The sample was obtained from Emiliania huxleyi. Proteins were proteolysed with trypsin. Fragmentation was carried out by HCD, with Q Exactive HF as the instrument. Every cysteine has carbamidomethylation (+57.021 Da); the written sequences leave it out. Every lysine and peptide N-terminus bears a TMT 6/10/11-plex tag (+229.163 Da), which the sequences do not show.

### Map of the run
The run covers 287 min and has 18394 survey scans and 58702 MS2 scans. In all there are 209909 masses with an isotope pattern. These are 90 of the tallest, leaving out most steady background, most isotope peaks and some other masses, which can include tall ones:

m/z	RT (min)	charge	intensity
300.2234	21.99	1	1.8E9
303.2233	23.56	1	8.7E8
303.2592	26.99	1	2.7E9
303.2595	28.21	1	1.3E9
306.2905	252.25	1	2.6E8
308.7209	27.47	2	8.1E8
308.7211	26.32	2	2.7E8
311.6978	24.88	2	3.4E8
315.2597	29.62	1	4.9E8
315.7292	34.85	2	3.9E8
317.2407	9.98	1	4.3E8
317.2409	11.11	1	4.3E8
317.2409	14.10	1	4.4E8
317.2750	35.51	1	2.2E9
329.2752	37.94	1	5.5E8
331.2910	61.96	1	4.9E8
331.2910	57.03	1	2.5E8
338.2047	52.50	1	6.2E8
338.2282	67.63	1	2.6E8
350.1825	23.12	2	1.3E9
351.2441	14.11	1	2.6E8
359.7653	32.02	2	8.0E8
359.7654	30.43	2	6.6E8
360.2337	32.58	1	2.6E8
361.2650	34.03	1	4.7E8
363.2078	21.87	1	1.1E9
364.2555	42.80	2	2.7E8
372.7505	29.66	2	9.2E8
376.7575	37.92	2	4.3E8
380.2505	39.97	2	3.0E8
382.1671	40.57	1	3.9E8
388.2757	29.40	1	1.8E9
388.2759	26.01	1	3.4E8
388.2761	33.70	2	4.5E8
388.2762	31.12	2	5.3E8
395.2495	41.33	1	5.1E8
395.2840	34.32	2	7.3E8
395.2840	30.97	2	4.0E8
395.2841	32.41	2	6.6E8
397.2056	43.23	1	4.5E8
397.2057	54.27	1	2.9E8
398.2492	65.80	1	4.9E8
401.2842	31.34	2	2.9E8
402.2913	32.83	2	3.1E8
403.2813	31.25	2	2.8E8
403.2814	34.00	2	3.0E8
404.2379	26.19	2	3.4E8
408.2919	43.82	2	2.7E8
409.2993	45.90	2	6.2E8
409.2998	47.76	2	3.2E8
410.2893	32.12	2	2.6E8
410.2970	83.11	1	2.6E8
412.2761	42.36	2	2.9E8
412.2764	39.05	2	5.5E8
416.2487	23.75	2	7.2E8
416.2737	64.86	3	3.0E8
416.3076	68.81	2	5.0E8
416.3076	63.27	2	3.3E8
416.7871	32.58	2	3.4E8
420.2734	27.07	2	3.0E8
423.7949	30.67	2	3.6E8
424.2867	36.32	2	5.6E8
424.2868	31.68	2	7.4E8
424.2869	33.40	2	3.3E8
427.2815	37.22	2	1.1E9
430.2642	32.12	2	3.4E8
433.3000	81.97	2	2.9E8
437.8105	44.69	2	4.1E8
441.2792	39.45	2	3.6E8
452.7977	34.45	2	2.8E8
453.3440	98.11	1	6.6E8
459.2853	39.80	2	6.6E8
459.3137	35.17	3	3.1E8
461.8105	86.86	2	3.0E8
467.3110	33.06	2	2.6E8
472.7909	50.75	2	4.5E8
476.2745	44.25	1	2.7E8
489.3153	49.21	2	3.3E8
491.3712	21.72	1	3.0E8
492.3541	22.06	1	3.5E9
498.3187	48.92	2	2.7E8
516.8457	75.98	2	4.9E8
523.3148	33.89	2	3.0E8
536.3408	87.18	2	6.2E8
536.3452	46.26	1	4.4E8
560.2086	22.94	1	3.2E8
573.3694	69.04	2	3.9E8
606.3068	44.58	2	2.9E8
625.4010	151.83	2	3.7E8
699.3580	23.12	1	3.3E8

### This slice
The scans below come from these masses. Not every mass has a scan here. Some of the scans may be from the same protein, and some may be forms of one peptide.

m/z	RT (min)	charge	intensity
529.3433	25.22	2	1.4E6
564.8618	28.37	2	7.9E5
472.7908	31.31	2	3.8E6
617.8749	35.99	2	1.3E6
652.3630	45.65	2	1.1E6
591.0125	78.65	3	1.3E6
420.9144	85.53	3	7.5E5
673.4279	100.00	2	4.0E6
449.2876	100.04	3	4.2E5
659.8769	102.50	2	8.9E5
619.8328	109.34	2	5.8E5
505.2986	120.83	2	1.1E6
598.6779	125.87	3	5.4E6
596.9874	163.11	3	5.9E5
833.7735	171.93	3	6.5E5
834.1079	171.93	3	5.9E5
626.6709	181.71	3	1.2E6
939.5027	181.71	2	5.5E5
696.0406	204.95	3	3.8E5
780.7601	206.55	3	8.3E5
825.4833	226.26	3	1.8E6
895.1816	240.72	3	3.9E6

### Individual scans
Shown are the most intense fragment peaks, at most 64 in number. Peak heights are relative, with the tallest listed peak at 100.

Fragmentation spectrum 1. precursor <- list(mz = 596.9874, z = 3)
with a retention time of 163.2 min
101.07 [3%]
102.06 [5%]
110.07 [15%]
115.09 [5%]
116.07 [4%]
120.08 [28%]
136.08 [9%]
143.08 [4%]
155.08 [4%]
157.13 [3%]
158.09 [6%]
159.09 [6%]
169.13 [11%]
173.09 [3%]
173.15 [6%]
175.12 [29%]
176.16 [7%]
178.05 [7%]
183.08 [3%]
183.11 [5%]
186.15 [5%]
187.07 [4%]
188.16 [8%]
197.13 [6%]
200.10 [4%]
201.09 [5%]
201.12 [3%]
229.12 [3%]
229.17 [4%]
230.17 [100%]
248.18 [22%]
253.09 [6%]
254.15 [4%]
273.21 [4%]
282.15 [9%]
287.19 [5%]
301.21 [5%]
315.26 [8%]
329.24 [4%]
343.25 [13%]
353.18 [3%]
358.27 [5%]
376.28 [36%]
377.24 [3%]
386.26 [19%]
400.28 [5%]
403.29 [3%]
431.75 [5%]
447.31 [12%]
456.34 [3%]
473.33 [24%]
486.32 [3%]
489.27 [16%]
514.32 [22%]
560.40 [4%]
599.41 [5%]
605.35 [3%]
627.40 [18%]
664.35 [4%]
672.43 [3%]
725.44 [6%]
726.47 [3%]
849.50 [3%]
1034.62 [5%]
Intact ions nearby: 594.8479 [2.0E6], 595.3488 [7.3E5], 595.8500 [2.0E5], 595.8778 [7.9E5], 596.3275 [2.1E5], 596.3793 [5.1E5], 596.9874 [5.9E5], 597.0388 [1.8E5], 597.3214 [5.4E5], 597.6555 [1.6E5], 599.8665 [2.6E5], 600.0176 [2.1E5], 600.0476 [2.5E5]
Possible identities:
1) VGQLVEASTADGWAR (good, 85%)
Protein: Agenet domain-containing protein (EMIHUDRAFT_218410, R1BDT8)
What each peak is: Imm-Q 101.07 | Imm-E 102.06 | y1-NH3 158.09 | Imm-W 159.09 | y1 175.12 | tag ion 230.17 | b1 329.24 | a2 358.27 | b2 386.26 | a3 486.32 | b3 514.32 | a4 599.41 | b4 627.40 | b5 726.47

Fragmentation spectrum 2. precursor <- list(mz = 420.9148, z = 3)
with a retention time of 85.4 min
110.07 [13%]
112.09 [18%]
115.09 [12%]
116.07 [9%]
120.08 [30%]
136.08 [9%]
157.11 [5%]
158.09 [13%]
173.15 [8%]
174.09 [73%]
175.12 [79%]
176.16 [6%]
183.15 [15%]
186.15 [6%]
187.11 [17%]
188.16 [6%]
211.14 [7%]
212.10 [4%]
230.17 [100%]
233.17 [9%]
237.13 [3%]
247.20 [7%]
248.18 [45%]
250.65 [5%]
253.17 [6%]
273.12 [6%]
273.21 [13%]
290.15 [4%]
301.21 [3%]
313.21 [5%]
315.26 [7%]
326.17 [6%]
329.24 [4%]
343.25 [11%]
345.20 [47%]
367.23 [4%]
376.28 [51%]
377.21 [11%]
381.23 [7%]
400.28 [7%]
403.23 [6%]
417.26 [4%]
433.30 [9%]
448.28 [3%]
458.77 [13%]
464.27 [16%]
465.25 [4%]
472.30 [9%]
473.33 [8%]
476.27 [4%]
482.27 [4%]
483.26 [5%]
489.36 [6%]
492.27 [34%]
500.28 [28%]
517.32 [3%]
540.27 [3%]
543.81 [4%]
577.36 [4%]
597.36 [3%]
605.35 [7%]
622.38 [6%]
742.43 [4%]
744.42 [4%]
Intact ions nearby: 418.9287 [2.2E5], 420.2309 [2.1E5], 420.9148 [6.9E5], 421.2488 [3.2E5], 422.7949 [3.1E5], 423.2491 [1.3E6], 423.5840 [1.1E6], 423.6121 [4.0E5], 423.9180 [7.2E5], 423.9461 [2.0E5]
Possible identities:
1) DFIRPLDR (firm, 98%)
Protein: ZC3H15/TMA46 family C-terminal domain-containing protein (EHUX00137_LOCUS24806, A0A7S3SQF0)
What each peak is: Imm-R-NH3 112.09 | Imm-F 120.08 | y1-H2O 157.11 | y1-NH3 158.09 | y1 175.12 | tag ion 230.17 | y4++ 250.65 | y2-NH3 273.12 | y2 290.15 | internal PLD 326.17 | b1 345.20 | b4++ 381.23 | y3 403.23 | internal FIR 417.26 | y7++ 458.77 | a2 464.27 | y4-H2O 482.27 | y4-NH3 483.26 | b2 492.27 | y4 500.28 | b7++ 543.81 | a3 577.36 | b3 605.35 | b4-NH3 744.42

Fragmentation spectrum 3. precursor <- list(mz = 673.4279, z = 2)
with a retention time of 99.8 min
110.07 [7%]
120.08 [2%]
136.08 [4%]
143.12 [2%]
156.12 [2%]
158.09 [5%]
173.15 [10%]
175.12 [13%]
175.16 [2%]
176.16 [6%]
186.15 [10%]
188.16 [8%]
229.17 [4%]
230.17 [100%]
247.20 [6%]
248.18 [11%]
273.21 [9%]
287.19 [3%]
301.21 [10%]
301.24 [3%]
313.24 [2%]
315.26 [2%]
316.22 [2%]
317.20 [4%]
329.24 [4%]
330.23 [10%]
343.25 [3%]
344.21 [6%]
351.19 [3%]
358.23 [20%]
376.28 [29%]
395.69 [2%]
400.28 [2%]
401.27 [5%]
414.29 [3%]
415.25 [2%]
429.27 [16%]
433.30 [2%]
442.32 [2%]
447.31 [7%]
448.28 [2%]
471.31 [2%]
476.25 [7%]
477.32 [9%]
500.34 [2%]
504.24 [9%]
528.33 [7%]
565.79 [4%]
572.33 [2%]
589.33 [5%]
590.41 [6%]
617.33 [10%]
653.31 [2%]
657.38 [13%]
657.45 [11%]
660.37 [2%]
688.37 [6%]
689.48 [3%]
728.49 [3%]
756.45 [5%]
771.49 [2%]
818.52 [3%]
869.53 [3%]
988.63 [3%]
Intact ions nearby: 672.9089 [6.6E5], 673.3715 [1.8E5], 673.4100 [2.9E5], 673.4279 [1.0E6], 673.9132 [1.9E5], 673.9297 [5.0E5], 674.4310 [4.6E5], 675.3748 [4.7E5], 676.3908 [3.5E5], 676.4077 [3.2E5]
Possible identities:
1) QAVEVLTK (firm, 99%)
Protein: Glutamyl-tRNA reductase (EHUX00137_LOCUS45265, A0A6V2YHV8)
What each peak is: tag ion 230.17 | a1 330.23 | b1 358.23 | y1 376.28 | a2 401.27 | b2 429.27 | y2 477.32 | a3 500.34 | b3 528.33 | y3 590.41 | b4 657.38 | y4 689.48 | b5 756.45 | y5 818.52 | b6 869.53 | y7 988.63

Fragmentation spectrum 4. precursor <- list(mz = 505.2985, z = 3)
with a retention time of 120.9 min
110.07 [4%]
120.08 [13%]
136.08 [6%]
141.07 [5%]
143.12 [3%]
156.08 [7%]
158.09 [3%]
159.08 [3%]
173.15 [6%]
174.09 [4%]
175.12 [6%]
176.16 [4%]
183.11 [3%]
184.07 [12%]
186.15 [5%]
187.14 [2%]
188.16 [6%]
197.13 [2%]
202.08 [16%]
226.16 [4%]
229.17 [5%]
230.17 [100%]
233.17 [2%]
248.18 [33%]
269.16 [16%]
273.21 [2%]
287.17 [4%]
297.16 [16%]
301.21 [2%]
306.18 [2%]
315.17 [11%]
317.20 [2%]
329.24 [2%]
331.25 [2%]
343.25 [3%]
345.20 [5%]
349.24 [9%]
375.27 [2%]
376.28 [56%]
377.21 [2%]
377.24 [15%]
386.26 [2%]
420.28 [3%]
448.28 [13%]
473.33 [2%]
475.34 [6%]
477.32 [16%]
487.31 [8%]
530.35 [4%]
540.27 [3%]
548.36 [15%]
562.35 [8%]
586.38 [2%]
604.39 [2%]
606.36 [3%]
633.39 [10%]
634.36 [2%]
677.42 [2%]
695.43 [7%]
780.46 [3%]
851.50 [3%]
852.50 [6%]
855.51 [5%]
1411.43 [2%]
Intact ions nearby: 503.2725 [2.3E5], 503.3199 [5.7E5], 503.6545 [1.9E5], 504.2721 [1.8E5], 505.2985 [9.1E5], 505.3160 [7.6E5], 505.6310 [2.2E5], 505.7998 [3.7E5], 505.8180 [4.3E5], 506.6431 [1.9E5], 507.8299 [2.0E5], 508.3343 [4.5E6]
Possible identities: no reliable match

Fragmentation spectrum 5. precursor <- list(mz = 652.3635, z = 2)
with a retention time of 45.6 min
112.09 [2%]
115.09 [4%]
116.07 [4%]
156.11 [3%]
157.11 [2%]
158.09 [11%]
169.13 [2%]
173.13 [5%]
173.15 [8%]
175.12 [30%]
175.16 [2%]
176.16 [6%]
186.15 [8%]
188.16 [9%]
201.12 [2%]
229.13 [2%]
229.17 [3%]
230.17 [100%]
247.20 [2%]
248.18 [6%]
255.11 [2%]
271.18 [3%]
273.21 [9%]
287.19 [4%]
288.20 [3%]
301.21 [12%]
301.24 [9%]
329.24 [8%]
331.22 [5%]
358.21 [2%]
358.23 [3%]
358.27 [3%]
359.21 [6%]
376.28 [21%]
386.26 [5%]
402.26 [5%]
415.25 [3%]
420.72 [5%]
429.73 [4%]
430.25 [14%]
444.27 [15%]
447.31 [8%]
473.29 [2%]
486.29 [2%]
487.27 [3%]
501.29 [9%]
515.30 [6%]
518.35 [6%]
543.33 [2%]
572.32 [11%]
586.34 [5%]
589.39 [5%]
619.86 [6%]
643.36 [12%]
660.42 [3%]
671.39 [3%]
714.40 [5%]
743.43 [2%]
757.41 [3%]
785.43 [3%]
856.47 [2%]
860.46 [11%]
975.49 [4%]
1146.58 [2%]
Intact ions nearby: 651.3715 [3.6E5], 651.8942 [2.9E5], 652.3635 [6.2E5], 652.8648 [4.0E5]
Possible identities:
1) VDAAGNTASLR (firm, 99%)
Protein: Agenet domain-containing protein (EMIHUDRAFT_218410, R1BDT8)
What each peak is: Imm-R-NH3 112.09 | y1-H2O 157.11 | y1-NH3 158.09 | y1 175.12 | tag ion 230.17 | y2-NH3 271.18 | y2 288.20 | a1 301.24 | b1 329.24 | y3-NH3 358.21 | b2 444.27 | b3 515.30 | b4 586.34 | b5 643.36 | b6 757.41 | y9 860.46 | y10 975.49

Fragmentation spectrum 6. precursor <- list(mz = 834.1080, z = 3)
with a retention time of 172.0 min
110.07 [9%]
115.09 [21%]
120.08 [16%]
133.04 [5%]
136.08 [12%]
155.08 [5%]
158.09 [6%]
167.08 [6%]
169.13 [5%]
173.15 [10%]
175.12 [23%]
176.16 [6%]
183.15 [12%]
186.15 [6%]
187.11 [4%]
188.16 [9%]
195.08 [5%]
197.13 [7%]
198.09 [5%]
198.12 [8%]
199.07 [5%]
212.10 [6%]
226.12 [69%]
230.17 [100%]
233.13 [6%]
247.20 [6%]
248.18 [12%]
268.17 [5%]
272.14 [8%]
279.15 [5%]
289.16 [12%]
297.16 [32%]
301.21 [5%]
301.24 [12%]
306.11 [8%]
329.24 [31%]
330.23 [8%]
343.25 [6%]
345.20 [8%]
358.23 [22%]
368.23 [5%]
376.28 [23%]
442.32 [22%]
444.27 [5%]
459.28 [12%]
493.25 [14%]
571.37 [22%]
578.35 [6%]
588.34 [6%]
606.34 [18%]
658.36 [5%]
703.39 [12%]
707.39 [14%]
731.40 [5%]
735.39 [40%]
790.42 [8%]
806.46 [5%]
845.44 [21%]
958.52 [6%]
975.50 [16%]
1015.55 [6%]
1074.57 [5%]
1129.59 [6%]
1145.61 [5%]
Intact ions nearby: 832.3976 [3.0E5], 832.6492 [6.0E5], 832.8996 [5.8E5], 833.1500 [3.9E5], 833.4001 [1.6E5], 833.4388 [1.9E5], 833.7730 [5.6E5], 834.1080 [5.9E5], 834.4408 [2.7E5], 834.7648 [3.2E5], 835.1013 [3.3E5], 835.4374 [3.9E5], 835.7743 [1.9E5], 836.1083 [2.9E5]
Possible identities:
1) VLECNIGNPQAVGQSPIGFNR with an M+1 precursor (firm, 99%)
Protein: Alanine aminotransferase (EMIHUDRAFT_447795, R1EQD8)
What each peak is: Imm-F 120.08 | Imm-C(cam) 133.04 | y1-NH3 158.09 | y1 175.12 | tag ion 230.17 | internal PIG 268.17 | y2-NH3 272.14 | y2 289.16 | internal PQA 297.16 | a1 301.24 | b1 329.24 | b2 442.32 | y4 493.25 | b3 571.37 | y6 703.39 | b4 731.40 | y7 790.42 | b5 845.44 | b6 958.52 | y9 975.50 | b7 1015.55 | y10 1074.57 | b8 1129.59 | y11 1145.61

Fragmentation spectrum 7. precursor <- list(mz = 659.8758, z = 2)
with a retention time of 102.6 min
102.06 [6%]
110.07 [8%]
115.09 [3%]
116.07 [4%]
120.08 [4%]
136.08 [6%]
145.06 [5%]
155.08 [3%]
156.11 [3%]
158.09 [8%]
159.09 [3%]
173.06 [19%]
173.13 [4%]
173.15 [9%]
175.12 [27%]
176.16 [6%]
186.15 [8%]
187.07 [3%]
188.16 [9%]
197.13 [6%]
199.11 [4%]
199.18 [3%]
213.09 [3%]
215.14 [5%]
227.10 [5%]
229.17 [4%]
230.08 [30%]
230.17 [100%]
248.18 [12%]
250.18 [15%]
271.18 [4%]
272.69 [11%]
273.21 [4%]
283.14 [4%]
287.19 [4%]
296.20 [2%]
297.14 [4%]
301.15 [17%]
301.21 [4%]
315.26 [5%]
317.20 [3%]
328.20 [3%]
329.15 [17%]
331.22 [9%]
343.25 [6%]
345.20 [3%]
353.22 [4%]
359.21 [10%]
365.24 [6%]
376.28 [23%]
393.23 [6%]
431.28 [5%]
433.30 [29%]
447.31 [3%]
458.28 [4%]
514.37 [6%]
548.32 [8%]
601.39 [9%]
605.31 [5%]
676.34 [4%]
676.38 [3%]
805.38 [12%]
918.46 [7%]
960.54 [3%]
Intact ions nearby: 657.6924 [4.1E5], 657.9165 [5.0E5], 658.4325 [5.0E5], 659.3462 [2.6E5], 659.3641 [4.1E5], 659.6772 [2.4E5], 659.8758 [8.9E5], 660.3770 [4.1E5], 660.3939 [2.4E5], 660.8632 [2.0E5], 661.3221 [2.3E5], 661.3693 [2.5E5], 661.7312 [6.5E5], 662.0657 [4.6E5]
Possible identities:
1) ETSEELLLR (firm, 99%)
Protein: NAD(P)-binding domain-containing protein (EMIHUDRAFT_436097, R1EFF9)
What each peak is: Imm-E 102.06 | y1-NH3 158.09 | y1 175.12 | tag ion 230.17 | y2-NH3 271.18 | a1 331.22 | b1 359.21 | y4 514.37 | b4 676.34 | b5 805.38 | b6 918.46 | y8 960.54

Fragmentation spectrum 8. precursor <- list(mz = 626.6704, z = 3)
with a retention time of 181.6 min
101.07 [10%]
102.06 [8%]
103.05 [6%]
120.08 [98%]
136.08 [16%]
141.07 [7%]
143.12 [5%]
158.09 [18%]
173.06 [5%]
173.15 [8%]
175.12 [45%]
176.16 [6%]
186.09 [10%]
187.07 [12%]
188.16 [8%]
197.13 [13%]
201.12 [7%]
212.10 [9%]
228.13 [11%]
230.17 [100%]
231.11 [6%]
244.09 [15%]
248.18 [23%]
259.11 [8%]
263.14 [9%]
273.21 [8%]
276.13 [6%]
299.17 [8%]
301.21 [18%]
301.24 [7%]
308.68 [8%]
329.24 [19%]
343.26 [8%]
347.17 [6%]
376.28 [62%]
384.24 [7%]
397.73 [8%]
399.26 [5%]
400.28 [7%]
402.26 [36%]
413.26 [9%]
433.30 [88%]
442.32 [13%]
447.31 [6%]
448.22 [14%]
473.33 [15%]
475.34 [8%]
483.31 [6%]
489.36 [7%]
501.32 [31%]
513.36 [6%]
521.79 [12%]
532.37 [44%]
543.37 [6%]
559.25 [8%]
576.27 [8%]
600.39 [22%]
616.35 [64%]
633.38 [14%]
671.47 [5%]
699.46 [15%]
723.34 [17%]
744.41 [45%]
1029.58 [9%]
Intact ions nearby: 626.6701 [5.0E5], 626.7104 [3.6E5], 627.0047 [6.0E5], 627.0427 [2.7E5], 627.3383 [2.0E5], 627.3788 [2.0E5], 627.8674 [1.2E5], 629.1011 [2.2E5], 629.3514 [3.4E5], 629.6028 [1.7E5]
Possible identities:
1) ATVDQINALFQTGDR (firm, 99%)
Protein: Glutamyl-tRNA reductase (EHUX00137_LOCUS45265, A0A6V2YHV8)
What each peak is: Imm-Q 101.07 | Imm-F 120.08 | y1-NH3 158.09 | y1 175.12 | tag ion 230.17 | a1 273.21 | internal INA 299.17 | b1 301.21 | y3 347.17 | b2-H2O 384.24 | b2 402.26 | y4 448.22 | a3 473.33 | b3-H2O 483.31 | b3 501.32 | y5-NH3 559.25 | y5 576.27 | b4 616.35 | y6 723.34 | b5 744.41

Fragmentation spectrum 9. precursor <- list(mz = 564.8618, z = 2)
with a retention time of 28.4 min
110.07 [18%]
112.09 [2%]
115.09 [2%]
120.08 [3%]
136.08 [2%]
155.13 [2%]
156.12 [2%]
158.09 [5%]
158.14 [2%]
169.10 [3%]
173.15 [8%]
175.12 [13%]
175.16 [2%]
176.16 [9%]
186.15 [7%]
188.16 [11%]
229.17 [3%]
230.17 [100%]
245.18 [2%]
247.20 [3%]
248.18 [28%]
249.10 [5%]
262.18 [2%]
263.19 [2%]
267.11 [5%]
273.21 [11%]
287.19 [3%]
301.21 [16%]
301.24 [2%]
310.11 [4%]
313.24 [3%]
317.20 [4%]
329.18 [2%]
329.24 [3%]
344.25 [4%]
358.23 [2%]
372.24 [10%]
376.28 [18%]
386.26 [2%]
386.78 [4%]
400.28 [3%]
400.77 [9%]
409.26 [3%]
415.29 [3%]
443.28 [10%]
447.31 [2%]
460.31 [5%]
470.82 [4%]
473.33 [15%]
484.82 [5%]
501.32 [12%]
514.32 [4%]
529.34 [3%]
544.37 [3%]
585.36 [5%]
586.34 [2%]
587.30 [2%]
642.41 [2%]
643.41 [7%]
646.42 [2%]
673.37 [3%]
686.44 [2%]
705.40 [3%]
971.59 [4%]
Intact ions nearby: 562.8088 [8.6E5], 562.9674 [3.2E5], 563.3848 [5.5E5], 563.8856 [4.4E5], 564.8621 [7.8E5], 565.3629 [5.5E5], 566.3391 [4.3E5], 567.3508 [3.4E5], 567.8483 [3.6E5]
Possible identities:
1) AAAAAAPK (firm, 99%)
Protein: Agenet domain-containing protein (EMIHUDRAFT_218410, R1BDT8)
What each peak is: tag ion 230.17 | a1 273.21 | b1 301.21 | a2 344.25 | b2 372.24 | y1 376.28 | a3 415.29 | b3 443.28 | y2 473.33 | b4 514.32 | y3 544.37 | b5 585.36 | y5 686.44

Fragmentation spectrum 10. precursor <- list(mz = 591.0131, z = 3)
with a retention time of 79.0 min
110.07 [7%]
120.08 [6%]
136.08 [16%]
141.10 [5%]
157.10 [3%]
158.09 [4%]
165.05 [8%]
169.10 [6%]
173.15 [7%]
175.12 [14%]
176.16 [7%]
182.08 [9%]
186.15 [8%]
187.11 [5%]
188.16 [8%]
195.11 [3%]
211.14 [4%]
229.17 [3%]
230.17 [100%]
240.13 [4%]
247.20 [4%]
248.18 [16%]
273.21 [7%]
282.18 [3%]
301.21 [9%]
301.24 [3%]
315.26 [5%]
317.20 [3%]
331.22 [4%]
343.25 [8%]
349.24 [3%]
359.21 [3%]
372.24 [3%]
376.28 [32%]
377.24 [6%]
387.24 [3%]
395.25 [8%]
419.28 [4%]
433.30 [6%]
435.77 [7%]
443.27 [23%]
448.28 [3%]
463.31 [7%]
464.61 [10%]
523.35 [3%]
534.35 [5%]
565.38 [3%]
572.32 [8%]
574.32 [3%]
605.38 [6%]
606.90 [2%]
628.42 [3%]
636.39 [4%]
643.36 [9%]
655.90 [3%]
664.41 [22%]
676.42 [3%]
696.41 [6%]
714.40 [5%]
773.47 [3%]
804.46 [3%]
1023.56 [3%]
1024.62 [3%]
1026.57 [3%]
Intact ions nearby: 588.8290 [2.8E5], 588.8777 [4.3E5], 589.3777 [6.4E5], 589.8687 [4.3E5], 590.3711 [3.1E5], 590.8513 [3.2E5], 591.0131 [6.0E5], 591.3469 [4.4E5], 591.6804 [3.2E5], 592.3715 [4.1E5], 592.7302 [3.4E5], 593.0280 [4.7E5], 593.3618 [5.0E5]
Possible identities:
1) AAAEAAVSPPAAASK with an M+1 precursor (firm, 99%)
Protein: Glutamyl-tRNA reductase (EHUX00137_LOCUS45265, A0A6V2YHV8)
What each peak is: tag ion 230.17 | internal PAA 240.13 | a1 273.21 | b1 301.21 | b2 372.24 | y1 376.28 | y6++ 387.24 | y7++ 435.77 | y2 463.31 | y3 534.35 | b4 572.32 | y4 605.38 | b5 643.36 | y5 676.42 | b6 714.40 | y6 773.47

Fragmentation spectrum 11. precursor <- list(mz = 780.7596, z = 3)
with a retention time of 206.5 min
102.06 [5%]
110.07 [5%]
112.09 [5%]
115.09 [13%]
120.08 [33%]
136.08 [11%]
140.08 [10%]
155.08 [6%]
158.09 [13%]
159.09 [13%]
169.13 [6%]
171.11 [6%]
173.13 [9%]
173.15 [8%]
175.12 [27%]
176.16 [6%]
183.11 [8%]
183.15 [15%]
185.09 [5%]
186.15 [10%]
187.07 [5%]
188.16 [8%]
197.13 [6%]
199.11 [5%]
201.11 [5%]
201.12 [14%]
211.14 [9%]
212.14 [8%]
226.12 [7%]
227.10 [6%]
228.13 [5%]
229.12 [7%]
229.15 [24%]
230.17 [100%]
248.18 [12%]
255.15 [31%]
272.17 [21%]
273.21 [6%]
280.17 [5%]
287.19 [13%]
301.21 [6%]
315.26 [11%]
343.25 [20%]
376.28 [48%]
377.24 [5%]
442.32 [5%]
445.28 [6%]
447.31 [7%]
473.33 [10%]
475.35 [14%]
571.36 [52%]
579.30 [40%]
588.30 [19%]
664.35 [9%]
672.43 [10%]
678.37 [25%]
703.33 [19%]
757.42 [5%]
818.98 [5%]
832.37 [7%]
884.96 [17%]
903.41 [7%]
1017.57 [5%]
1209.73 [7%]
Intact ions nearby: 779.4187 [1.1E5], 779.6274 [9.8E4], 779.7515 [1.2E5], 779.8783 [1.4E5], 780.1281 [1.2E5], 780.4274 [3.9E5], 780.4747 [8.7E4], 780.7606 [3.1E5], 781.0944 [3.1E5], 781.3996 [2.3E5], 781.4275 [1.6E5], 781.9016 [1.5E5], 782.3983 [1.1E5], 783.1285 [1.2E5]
Possible identities:
1) GWDDEAARPLSLIDISVPR with an M+1 precursor (firm, 99%)
Protein: Glutamyl-tRNA reductase (EHUX00137_LOCUS45265, A0A6V2YHV8)
What each peak is: Imm-E 102.06 | Imm-R-NH3 112.09 | y1-NH3 158.09 | Imm-W 159.09 | y1 175.12 | tag ion 230.17 | y2-NH3 255.15 | y2 272.17 | b1 287.19 | a2 445.28 | y5 571.36 | b3 588.30 | b4 703.33 | y15++ 818.98 | b5 832.37 | b14++ 884.96 | b6 903.41 | y11 1209.73

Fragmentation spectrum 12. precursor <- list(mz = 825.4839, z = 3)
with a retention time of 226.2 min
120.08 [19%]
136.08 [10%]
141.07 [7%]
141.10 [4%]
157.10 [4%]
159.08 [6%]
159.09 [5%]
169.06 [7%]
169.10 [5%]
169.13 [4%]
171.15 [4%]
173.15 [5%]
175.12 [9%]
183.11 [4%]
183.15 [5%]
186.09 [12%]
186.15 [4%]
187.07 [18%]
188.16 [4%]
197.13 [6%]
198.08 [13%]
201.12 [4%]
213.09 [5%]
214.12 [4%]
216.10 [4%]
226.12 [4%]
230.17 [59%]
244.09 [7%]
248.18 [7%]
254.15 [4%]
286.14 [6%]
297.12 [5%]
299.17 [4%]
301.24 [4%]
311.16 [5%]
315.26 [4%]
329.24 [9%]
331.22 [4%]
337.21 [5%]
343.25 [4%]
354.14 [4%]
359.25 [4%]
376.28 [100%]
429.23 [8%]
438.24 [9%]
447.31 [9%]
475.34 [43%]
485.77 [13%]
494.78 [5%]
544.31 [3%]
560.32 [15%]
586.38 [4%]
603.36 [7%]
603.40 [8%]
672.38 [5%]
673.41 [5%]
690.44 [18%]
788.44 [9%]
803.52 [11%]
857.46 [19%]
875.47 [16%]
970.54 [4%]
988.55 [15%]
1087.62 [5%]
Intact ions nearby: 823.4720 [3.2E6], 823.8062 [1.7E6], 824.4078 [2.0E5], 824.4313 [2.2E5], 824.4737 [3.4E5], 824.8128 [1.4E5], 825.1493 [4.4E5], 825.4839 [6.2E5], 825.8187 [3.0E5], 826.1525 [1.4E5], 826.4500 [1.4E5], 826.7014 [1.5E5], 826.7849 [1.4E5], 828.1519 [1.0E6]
Possible identities:
1) VSSGLDSLVVGEGQILSQVK with an M+1 precursor (firm, 99%)
Protein: Glutamyl-tRNA reductase (EHUX00137_LOCUS45265, A0A6V2YHV8)
What each peak is: internal VG 157.10 | internal GE-CO 159.08 | internal GE-H2O 169.06 | internal SL-H2O 183.11 | internal GQ 186.09 | internal GE 187.07 | internal SL 201.12 | internal SQ 216.10 | tag ion 230.17 | internal GEG 244.09 | internal GLD 286.14 | internal GQI 299.17 | a1 301.24 | b1 329.24 | y4-NH3++ 337.21 | y1-NH3 359.25 | y1 376.28 | internal LDSL 429.23 | y2 475.34 | b4 560.32 | y3-NH3 586.38 | y3 603.40 | b5 673.41 | y4 690.44 | b6 788.44 | y5 803.52 | b7-H2O 857.46 | b7 875.47 | b8-H2O 970.54 | b8 988.55 | b9 1087.62

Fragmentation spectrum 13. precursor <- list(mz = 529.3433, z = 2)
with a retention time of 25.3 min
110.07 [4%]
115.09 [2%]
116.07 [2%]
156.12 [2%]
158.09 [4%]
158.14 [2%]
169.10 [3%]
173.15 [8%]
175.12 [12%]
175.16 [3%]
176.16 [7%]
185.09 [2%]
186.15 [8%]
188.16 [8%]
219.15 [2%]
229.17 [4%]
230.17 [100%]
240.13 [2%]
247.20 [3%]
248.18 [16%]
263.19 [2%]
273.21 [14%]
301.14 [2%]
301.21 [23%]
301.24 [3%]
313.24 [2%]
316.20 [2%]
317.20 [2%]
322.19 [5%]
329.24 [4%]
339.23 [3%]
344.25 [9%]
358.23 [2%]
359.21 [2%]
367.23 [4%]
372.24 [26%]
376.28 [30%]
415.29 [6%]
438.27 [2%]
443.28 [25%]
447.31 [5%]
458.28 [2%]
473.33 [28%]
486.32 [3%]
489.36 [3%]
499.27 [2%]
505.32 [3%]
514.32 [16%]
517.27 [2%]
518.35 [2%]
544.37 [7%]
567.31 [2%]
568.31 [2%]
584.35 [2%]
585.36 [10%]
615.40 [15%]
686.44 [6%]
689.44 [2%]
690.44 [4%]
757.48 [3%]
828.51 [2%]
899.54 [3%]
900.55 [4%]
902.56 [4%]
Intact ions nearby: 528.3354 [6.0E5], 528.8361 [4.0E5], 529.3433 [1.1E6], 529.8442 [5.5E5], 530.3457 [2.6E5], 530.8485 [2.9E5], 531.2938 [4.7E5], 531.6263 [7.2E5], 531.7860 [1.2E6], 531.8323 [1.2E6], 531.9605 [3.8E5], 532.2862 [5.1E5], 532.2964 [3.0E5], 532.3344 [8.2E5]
Against scan 9, the neutral mass is about 71.04 Da lighter. The peaks in common include that scan's b2, b3, b4, b5, y1, y2, y3 and y5.
Possible identities:
1) AAAAAPK (firm, 98%)
Protein: Agenet domain-containing protein (EMIHUDRAFT_218410, R1BDT8)
What each peak is: internal AP 169.10 | tag ion 230.17 | internal AAP 240.13 | a1 273.21 | b1 301.21 | a2 344.25 | b2 372.24 | y1 376.28 | a3 415.29 | b3 443.28 | y2 473.33 | a4 486.32 | b4 514.32 | y3 544.37 | b5 585.36 | y4 615.40 | y5 686.44 | y6 757.48

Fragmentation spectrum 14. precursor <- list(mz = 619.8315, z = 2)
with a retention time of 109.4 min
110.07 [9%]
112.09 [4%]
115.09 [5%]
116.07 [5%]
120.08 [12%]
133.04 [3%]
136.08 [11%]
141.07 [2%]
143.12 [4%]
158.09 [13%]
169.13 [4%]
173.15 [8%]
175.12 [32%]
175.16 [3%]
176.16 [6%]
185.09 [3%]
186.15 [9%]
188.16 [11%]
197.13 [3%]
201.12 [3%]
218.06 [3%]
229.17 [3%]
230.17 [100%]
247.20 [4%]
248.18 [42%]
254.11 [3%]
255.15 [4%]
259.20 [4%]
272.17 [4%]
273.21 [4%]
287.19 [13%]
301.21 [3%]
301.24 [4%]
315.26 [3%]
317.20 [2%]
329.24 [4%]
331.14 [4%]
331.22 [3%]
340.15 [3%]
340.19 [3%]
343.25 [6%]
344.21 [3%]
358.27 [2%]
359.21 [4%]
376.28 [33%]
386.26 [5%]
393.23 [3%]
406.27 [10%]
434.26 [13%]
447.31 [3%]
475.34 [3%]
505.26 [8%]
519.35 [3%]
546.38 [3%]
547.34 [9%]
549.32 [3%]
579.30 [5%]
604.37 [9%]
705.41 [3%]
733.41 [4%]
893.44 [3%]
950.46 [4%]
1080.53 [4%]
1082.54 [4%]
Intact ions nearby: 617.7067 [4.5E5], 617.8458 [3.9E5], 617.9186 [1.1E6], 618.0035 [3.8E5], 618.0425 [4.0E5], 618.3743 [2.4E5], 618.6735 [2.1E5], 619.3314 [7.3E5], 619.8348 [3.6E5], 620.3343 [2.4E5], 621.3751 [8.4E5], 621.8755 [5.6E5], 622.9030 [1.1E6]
Possible identities:
1) GFLGECGLR with an M+1 precursor (good, 90%)
Protein: Alanine aminotransferase (EMIHUDRAFT_447795, R1EQD8)
What each peak is: Imm-R-NH3 112.09 | Imm-F 120.08 | Imm-C(cam) 133.04 | y1-NH3 158.09 | y1 175.12 | tag ion 230.17 | a1 259.20 | b1 287.19 | internal CGL 331.14 | a2 406.27 | b2 434.26 | y4 505.26 | a3 519.35 | b3 547.34 | b4 604.37 | a5 705.41 | b5 733.41 | b6 893.44 | b7 950.46

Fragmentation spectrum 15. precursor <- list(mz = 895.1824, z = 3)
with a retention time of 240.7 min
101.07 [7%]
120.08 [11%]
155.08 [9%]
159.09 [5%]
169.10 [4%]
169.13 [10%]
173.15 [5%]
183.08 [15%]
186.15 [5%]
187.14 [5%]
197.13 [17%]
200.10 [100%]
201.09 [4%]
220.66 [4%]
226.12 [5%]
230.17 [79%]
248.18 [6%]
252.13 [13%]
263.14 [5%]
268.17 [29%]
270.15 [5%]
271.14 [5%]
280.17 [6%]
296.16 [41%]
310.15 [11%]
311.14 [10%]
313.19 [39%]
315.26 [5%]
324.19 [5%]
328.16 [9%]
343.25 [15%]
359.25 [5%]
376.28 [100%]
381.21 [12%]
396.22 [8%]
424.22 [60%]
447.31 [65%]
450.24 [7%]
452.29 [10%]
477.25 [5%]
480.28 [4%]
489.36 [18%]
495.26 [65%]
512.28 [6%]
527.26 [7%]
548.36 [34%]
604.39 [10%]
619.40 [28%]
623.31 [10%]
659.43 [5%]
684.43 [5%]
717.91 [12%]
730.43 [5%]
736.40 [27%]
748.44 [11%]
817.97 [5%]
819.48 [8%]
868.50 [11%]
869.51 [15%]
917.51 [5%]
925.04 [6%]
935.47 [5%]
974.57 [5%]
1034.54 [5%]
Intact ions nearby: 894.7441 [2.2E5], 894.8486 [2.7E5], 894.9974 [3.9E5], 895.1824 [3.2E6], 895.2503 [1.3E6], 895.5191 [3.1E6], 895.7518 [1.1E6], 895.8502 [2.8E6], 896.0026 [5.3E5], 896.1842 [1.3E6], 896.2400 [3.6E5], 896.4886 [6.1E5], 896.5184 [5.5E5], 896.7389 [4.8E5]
Possible identities: unassigned

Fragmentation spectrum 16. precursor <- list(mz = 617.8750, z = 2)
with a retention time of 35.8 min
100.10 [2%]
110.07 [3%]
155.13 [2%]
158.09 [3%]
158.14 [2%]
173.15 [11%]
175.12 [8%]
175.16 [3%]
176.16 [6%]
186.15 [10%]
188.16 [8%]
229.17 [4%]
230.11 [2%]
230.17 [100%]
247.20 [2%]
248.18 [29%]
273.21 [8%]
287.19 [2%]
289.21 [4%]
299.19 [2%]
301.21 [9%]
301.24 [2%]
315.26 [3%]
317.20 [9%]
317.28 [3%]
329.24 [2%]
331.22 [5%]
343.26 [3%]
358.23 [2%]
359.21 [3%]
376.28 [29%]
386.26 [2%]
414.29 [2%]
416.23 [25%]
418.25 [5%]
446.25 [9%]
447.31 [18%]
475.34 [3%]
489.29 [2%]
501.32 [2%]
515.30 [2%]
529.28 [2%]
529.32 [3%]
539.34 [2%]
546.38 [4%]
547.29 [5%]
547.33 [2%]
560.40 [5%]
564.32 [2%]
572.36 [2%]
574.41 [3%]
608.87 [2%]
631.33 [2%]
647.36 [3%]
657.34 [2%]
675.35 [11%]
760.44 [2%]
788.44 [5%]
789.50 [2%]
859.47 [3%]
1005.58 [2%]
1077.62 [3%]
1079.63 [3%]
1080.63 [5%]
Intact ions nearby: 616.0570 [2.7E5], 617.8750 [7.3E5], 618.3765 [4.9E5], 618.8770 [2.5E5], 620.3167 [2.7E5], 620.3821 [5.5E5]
Possible identities:
1) SETQIAK (firm, 99%)
Protein: Glutamyl-tRNA reductase (EHUX00137_LOCUS45265, A0A6V2YHV8)
What each peak is: tag ion 230.17 | a1 289.21 | b1 317.20 | y1 376.28 | a2 418.25 | b2 446.25 | y2 447.31 | b3-H2O 529.28 | b3 547.29 | y3 560.40 | precursor-H2O++ 608.87 | a4 647.36 | b4-H2O 657.34 | b4 675.35 | a5 760.44 | b5 788.44 | y5 789.50 | b6 859.47

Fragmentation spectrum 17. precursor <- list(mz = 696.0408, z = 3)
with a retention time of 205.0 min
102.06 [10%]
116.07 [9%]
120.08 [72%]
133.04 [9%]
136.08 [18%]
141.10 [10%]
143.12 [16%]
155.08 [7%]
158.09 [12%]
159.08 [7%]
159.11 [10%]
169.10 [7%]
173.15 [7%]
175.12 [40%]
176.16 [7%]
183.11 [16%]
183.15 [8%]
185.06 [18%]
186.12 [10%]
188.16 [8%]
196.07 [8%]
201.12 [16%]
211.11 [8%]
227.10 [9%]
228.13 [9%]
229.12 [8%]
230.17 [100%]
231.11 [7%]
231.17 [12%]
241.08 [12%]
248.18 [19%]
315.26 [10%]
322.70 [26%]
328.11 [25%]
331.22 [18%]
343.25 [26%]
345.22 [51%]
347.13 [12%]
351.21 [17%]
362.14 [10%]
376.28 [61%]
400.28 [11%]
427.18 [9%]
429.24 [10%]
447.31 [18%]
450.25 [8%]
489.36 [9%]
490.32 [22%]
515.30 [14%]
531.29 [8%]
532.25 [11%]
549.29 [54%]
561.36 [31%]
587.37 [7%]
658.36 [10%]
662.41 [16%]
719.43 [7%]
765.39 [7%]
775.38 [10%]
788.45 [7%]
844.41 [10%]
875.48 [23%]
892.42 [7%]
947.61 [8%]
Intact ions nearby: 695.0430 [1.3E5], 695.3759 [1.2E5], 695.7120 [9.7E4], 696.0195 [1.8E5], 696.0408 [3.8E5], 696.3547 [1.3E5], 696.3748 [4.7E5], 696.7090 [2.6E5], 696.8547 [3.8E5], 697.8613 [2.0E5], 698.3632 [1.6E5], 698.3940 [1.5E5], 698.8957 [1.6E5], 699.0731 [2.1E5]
Possible identities:
1) IFATGSSVEVTSFADGLR (firm, 99%)
Protein: Agenet domain-containing protein (EMIHUDRAFT_218410, R1BDT8)
What each peak is: Imm-E 102.06 | Imm-F 120.08 | y1-NH3 158.09 | y1 175.12 | tag ion 230.17 | a1 315.26 | b1 343.25 | y3 345.22 | b2 490.32 | y5 531.29 | b3 561.36 | b4 662.41 | b5 719.43 | y7 765.39 | b6-H2O 788.45 | b7-H2O 875.48

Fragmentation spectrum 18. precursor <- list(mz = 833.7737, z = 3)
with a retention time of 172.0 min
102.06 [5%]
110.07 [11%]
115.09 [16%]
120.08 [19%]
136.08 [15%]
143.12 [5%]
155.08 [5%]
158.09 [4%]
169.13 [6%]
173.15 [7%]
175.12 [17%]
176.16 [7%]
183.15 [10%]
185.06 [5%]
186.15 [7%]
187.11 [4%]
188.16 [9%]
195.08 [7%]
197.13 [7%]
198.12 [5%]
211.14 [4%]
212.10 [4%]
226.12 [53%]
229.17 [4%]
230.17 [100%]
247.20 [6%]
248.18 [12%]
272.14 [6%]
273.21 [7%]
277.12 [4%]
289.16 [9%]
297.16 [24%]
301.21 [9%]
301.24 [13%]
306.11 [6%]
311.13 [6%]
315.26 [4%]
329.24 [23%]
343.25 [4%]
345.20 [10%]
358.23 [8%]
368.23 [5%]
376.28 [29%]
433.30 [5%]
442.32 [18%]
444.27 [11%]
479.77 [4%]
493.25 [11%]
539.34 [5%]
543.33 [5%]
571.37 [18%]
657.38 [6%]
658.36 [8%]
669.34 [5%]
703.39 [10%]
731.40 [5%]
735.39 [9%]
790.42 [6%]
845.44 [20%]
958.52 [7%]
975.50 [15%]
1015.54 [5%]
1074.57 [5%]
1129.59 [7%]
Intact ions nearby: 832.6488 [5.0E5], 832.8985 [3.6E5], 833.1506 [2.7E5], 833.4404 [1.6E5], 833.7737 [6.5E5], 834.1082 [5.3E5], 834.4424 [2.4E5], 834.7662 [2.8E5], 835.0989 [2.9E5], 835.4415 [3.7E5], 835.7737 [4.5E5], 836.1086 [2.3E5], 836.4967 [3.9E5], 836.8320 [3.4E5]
Possible identities:
1) VLECNIGNPQAVGQSPIGFNR (firm, 99%)
Protein: Alanine aminotransferase (EMIHUDRAFT_447795, R1EQD8)
What each peak is: Imm-E 102.06 | Imm-F 120.08 | y1-NH3 158.09 | y1 175.12 | tag ion 230.17 | y2-NH3 272.14 | y2 289.16 | internal PQA 297.16 | a1 301.24 | b1 329.24 | b2 442.32 | y4 493.25 | b3 571.37 | y6 703.39 | b4 731.40 | y7 790.42 | b5 845.44 | b6 958.52 | y9 975.50 | b7 1015.54 | y10 1074.57 | b8 1129.59

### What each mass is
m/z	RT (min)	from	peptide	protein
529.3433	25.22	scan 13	AAAAAPK	Agenet domain-containing protein (R1BDT8)
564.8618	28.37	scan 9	AAAAAAPK	Agenet domain-containing protein (R1BDT8)
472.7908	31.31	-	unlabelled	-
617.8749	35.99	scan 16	SETQIAK	Glutamyl-tRNA reductase (A0A6V2YHV8)
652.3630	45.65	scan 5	VDAAGNTASLR	Agenet domain-containing protein (R1BDT8)
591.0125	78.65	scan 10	AAAEAAVSPPAAASK with an M+1 precursor	Glutamyl-tRNA reductase (A0A6V2YHV8)
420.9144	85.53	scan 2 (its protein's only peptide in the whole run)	DFIRPLDR	ZC3H15/TMA46 family C-terminal domain-containing protein (A0A7S3SQF0) (rests on one peptide)
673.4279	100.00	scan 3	QAVEVLTK	Glutamyl-tRNA reductase (A0A6V2YHV8)
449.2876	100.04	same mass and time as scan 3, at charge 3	QAVEVLTK	Glutamyl-tRNA reductase (A0A6V2YHV8)
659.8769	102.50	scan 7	ETSEELLLR	NAD(P)-binding domain-containing protein (R1EFF9)
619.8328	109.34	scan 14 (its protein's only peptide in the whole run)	GFLGECGLR with an M+1 precursor	Alanine aminotransferase (R1EQD8) (rests on one peptide)
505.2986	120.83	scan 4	unlabelled	-
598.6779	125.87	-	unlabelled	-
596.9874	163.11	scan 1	VGQLVEASTADGWAR	Agenet domain-containing protein (R1BDT8)
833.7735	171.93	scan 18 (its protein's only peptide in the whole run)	VLECNIGNPQAVGQSPIGFNR	Alanine aminotransferase (R1EQD8) (rests on one peptide)
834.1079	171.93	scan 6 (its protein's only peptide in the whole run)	VLECNIGNPQAVGQSPIGFNR with an M+1 precursor	Alanine aminotransferase (R1EQD8) (rests on one peptide)
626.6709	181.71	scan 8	ATVDQINALFQTGDR	Glutamyl-tRNA reductase (A0A6V2YHV8)
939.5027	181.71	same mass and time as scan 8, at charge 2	ATVDQINALFQTGDR	Glutamyl-tRNA reductase (A0A6V2YHV8)
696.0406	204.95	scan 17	IFATGSSVEVTSFADGLR	Agenet domain-containing protein (R1BDT8)
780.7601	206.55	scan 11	GWDDEAARPLSLIDISVPR with an M+1 precursor	Glutamyl-tRNA reductase (A0A6V2YHV8)
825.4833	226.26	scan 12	VSSGLDSLVVGEGQILSQVK with an M+1 precursor	Glutamyl-tRNA reductase (A0A6V2YHV8)
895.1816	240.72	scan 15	unlabelled	-

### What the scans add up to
- Scans 1, 5, 9, 13 and 17: 5 peptides of Agenet domain-containing protein (EMIHUDRAFT_218410, R1BDT8). These scans cover residues 65-79, 162-179, 307-317 and 656-663 of its 683 residues.
- Scans 3, 8, 10, 11, 12 and 16: 6 peptides of Glutamyl-tRNA reductase (EHUX00137_LOCUS45265, A0A6V2YHV8). These scans cover residues 66-80, 190-209, 248-254, 368-386, 479-486 and 510-524 of its 534 residues.
- Scans 6, 14 and 18: 2 peptides of Alanine aminotransferase (EMIHUDRAFT_447795, R1EQD8). These scans cover residues 91-111 and 355-363 of its 541 residues.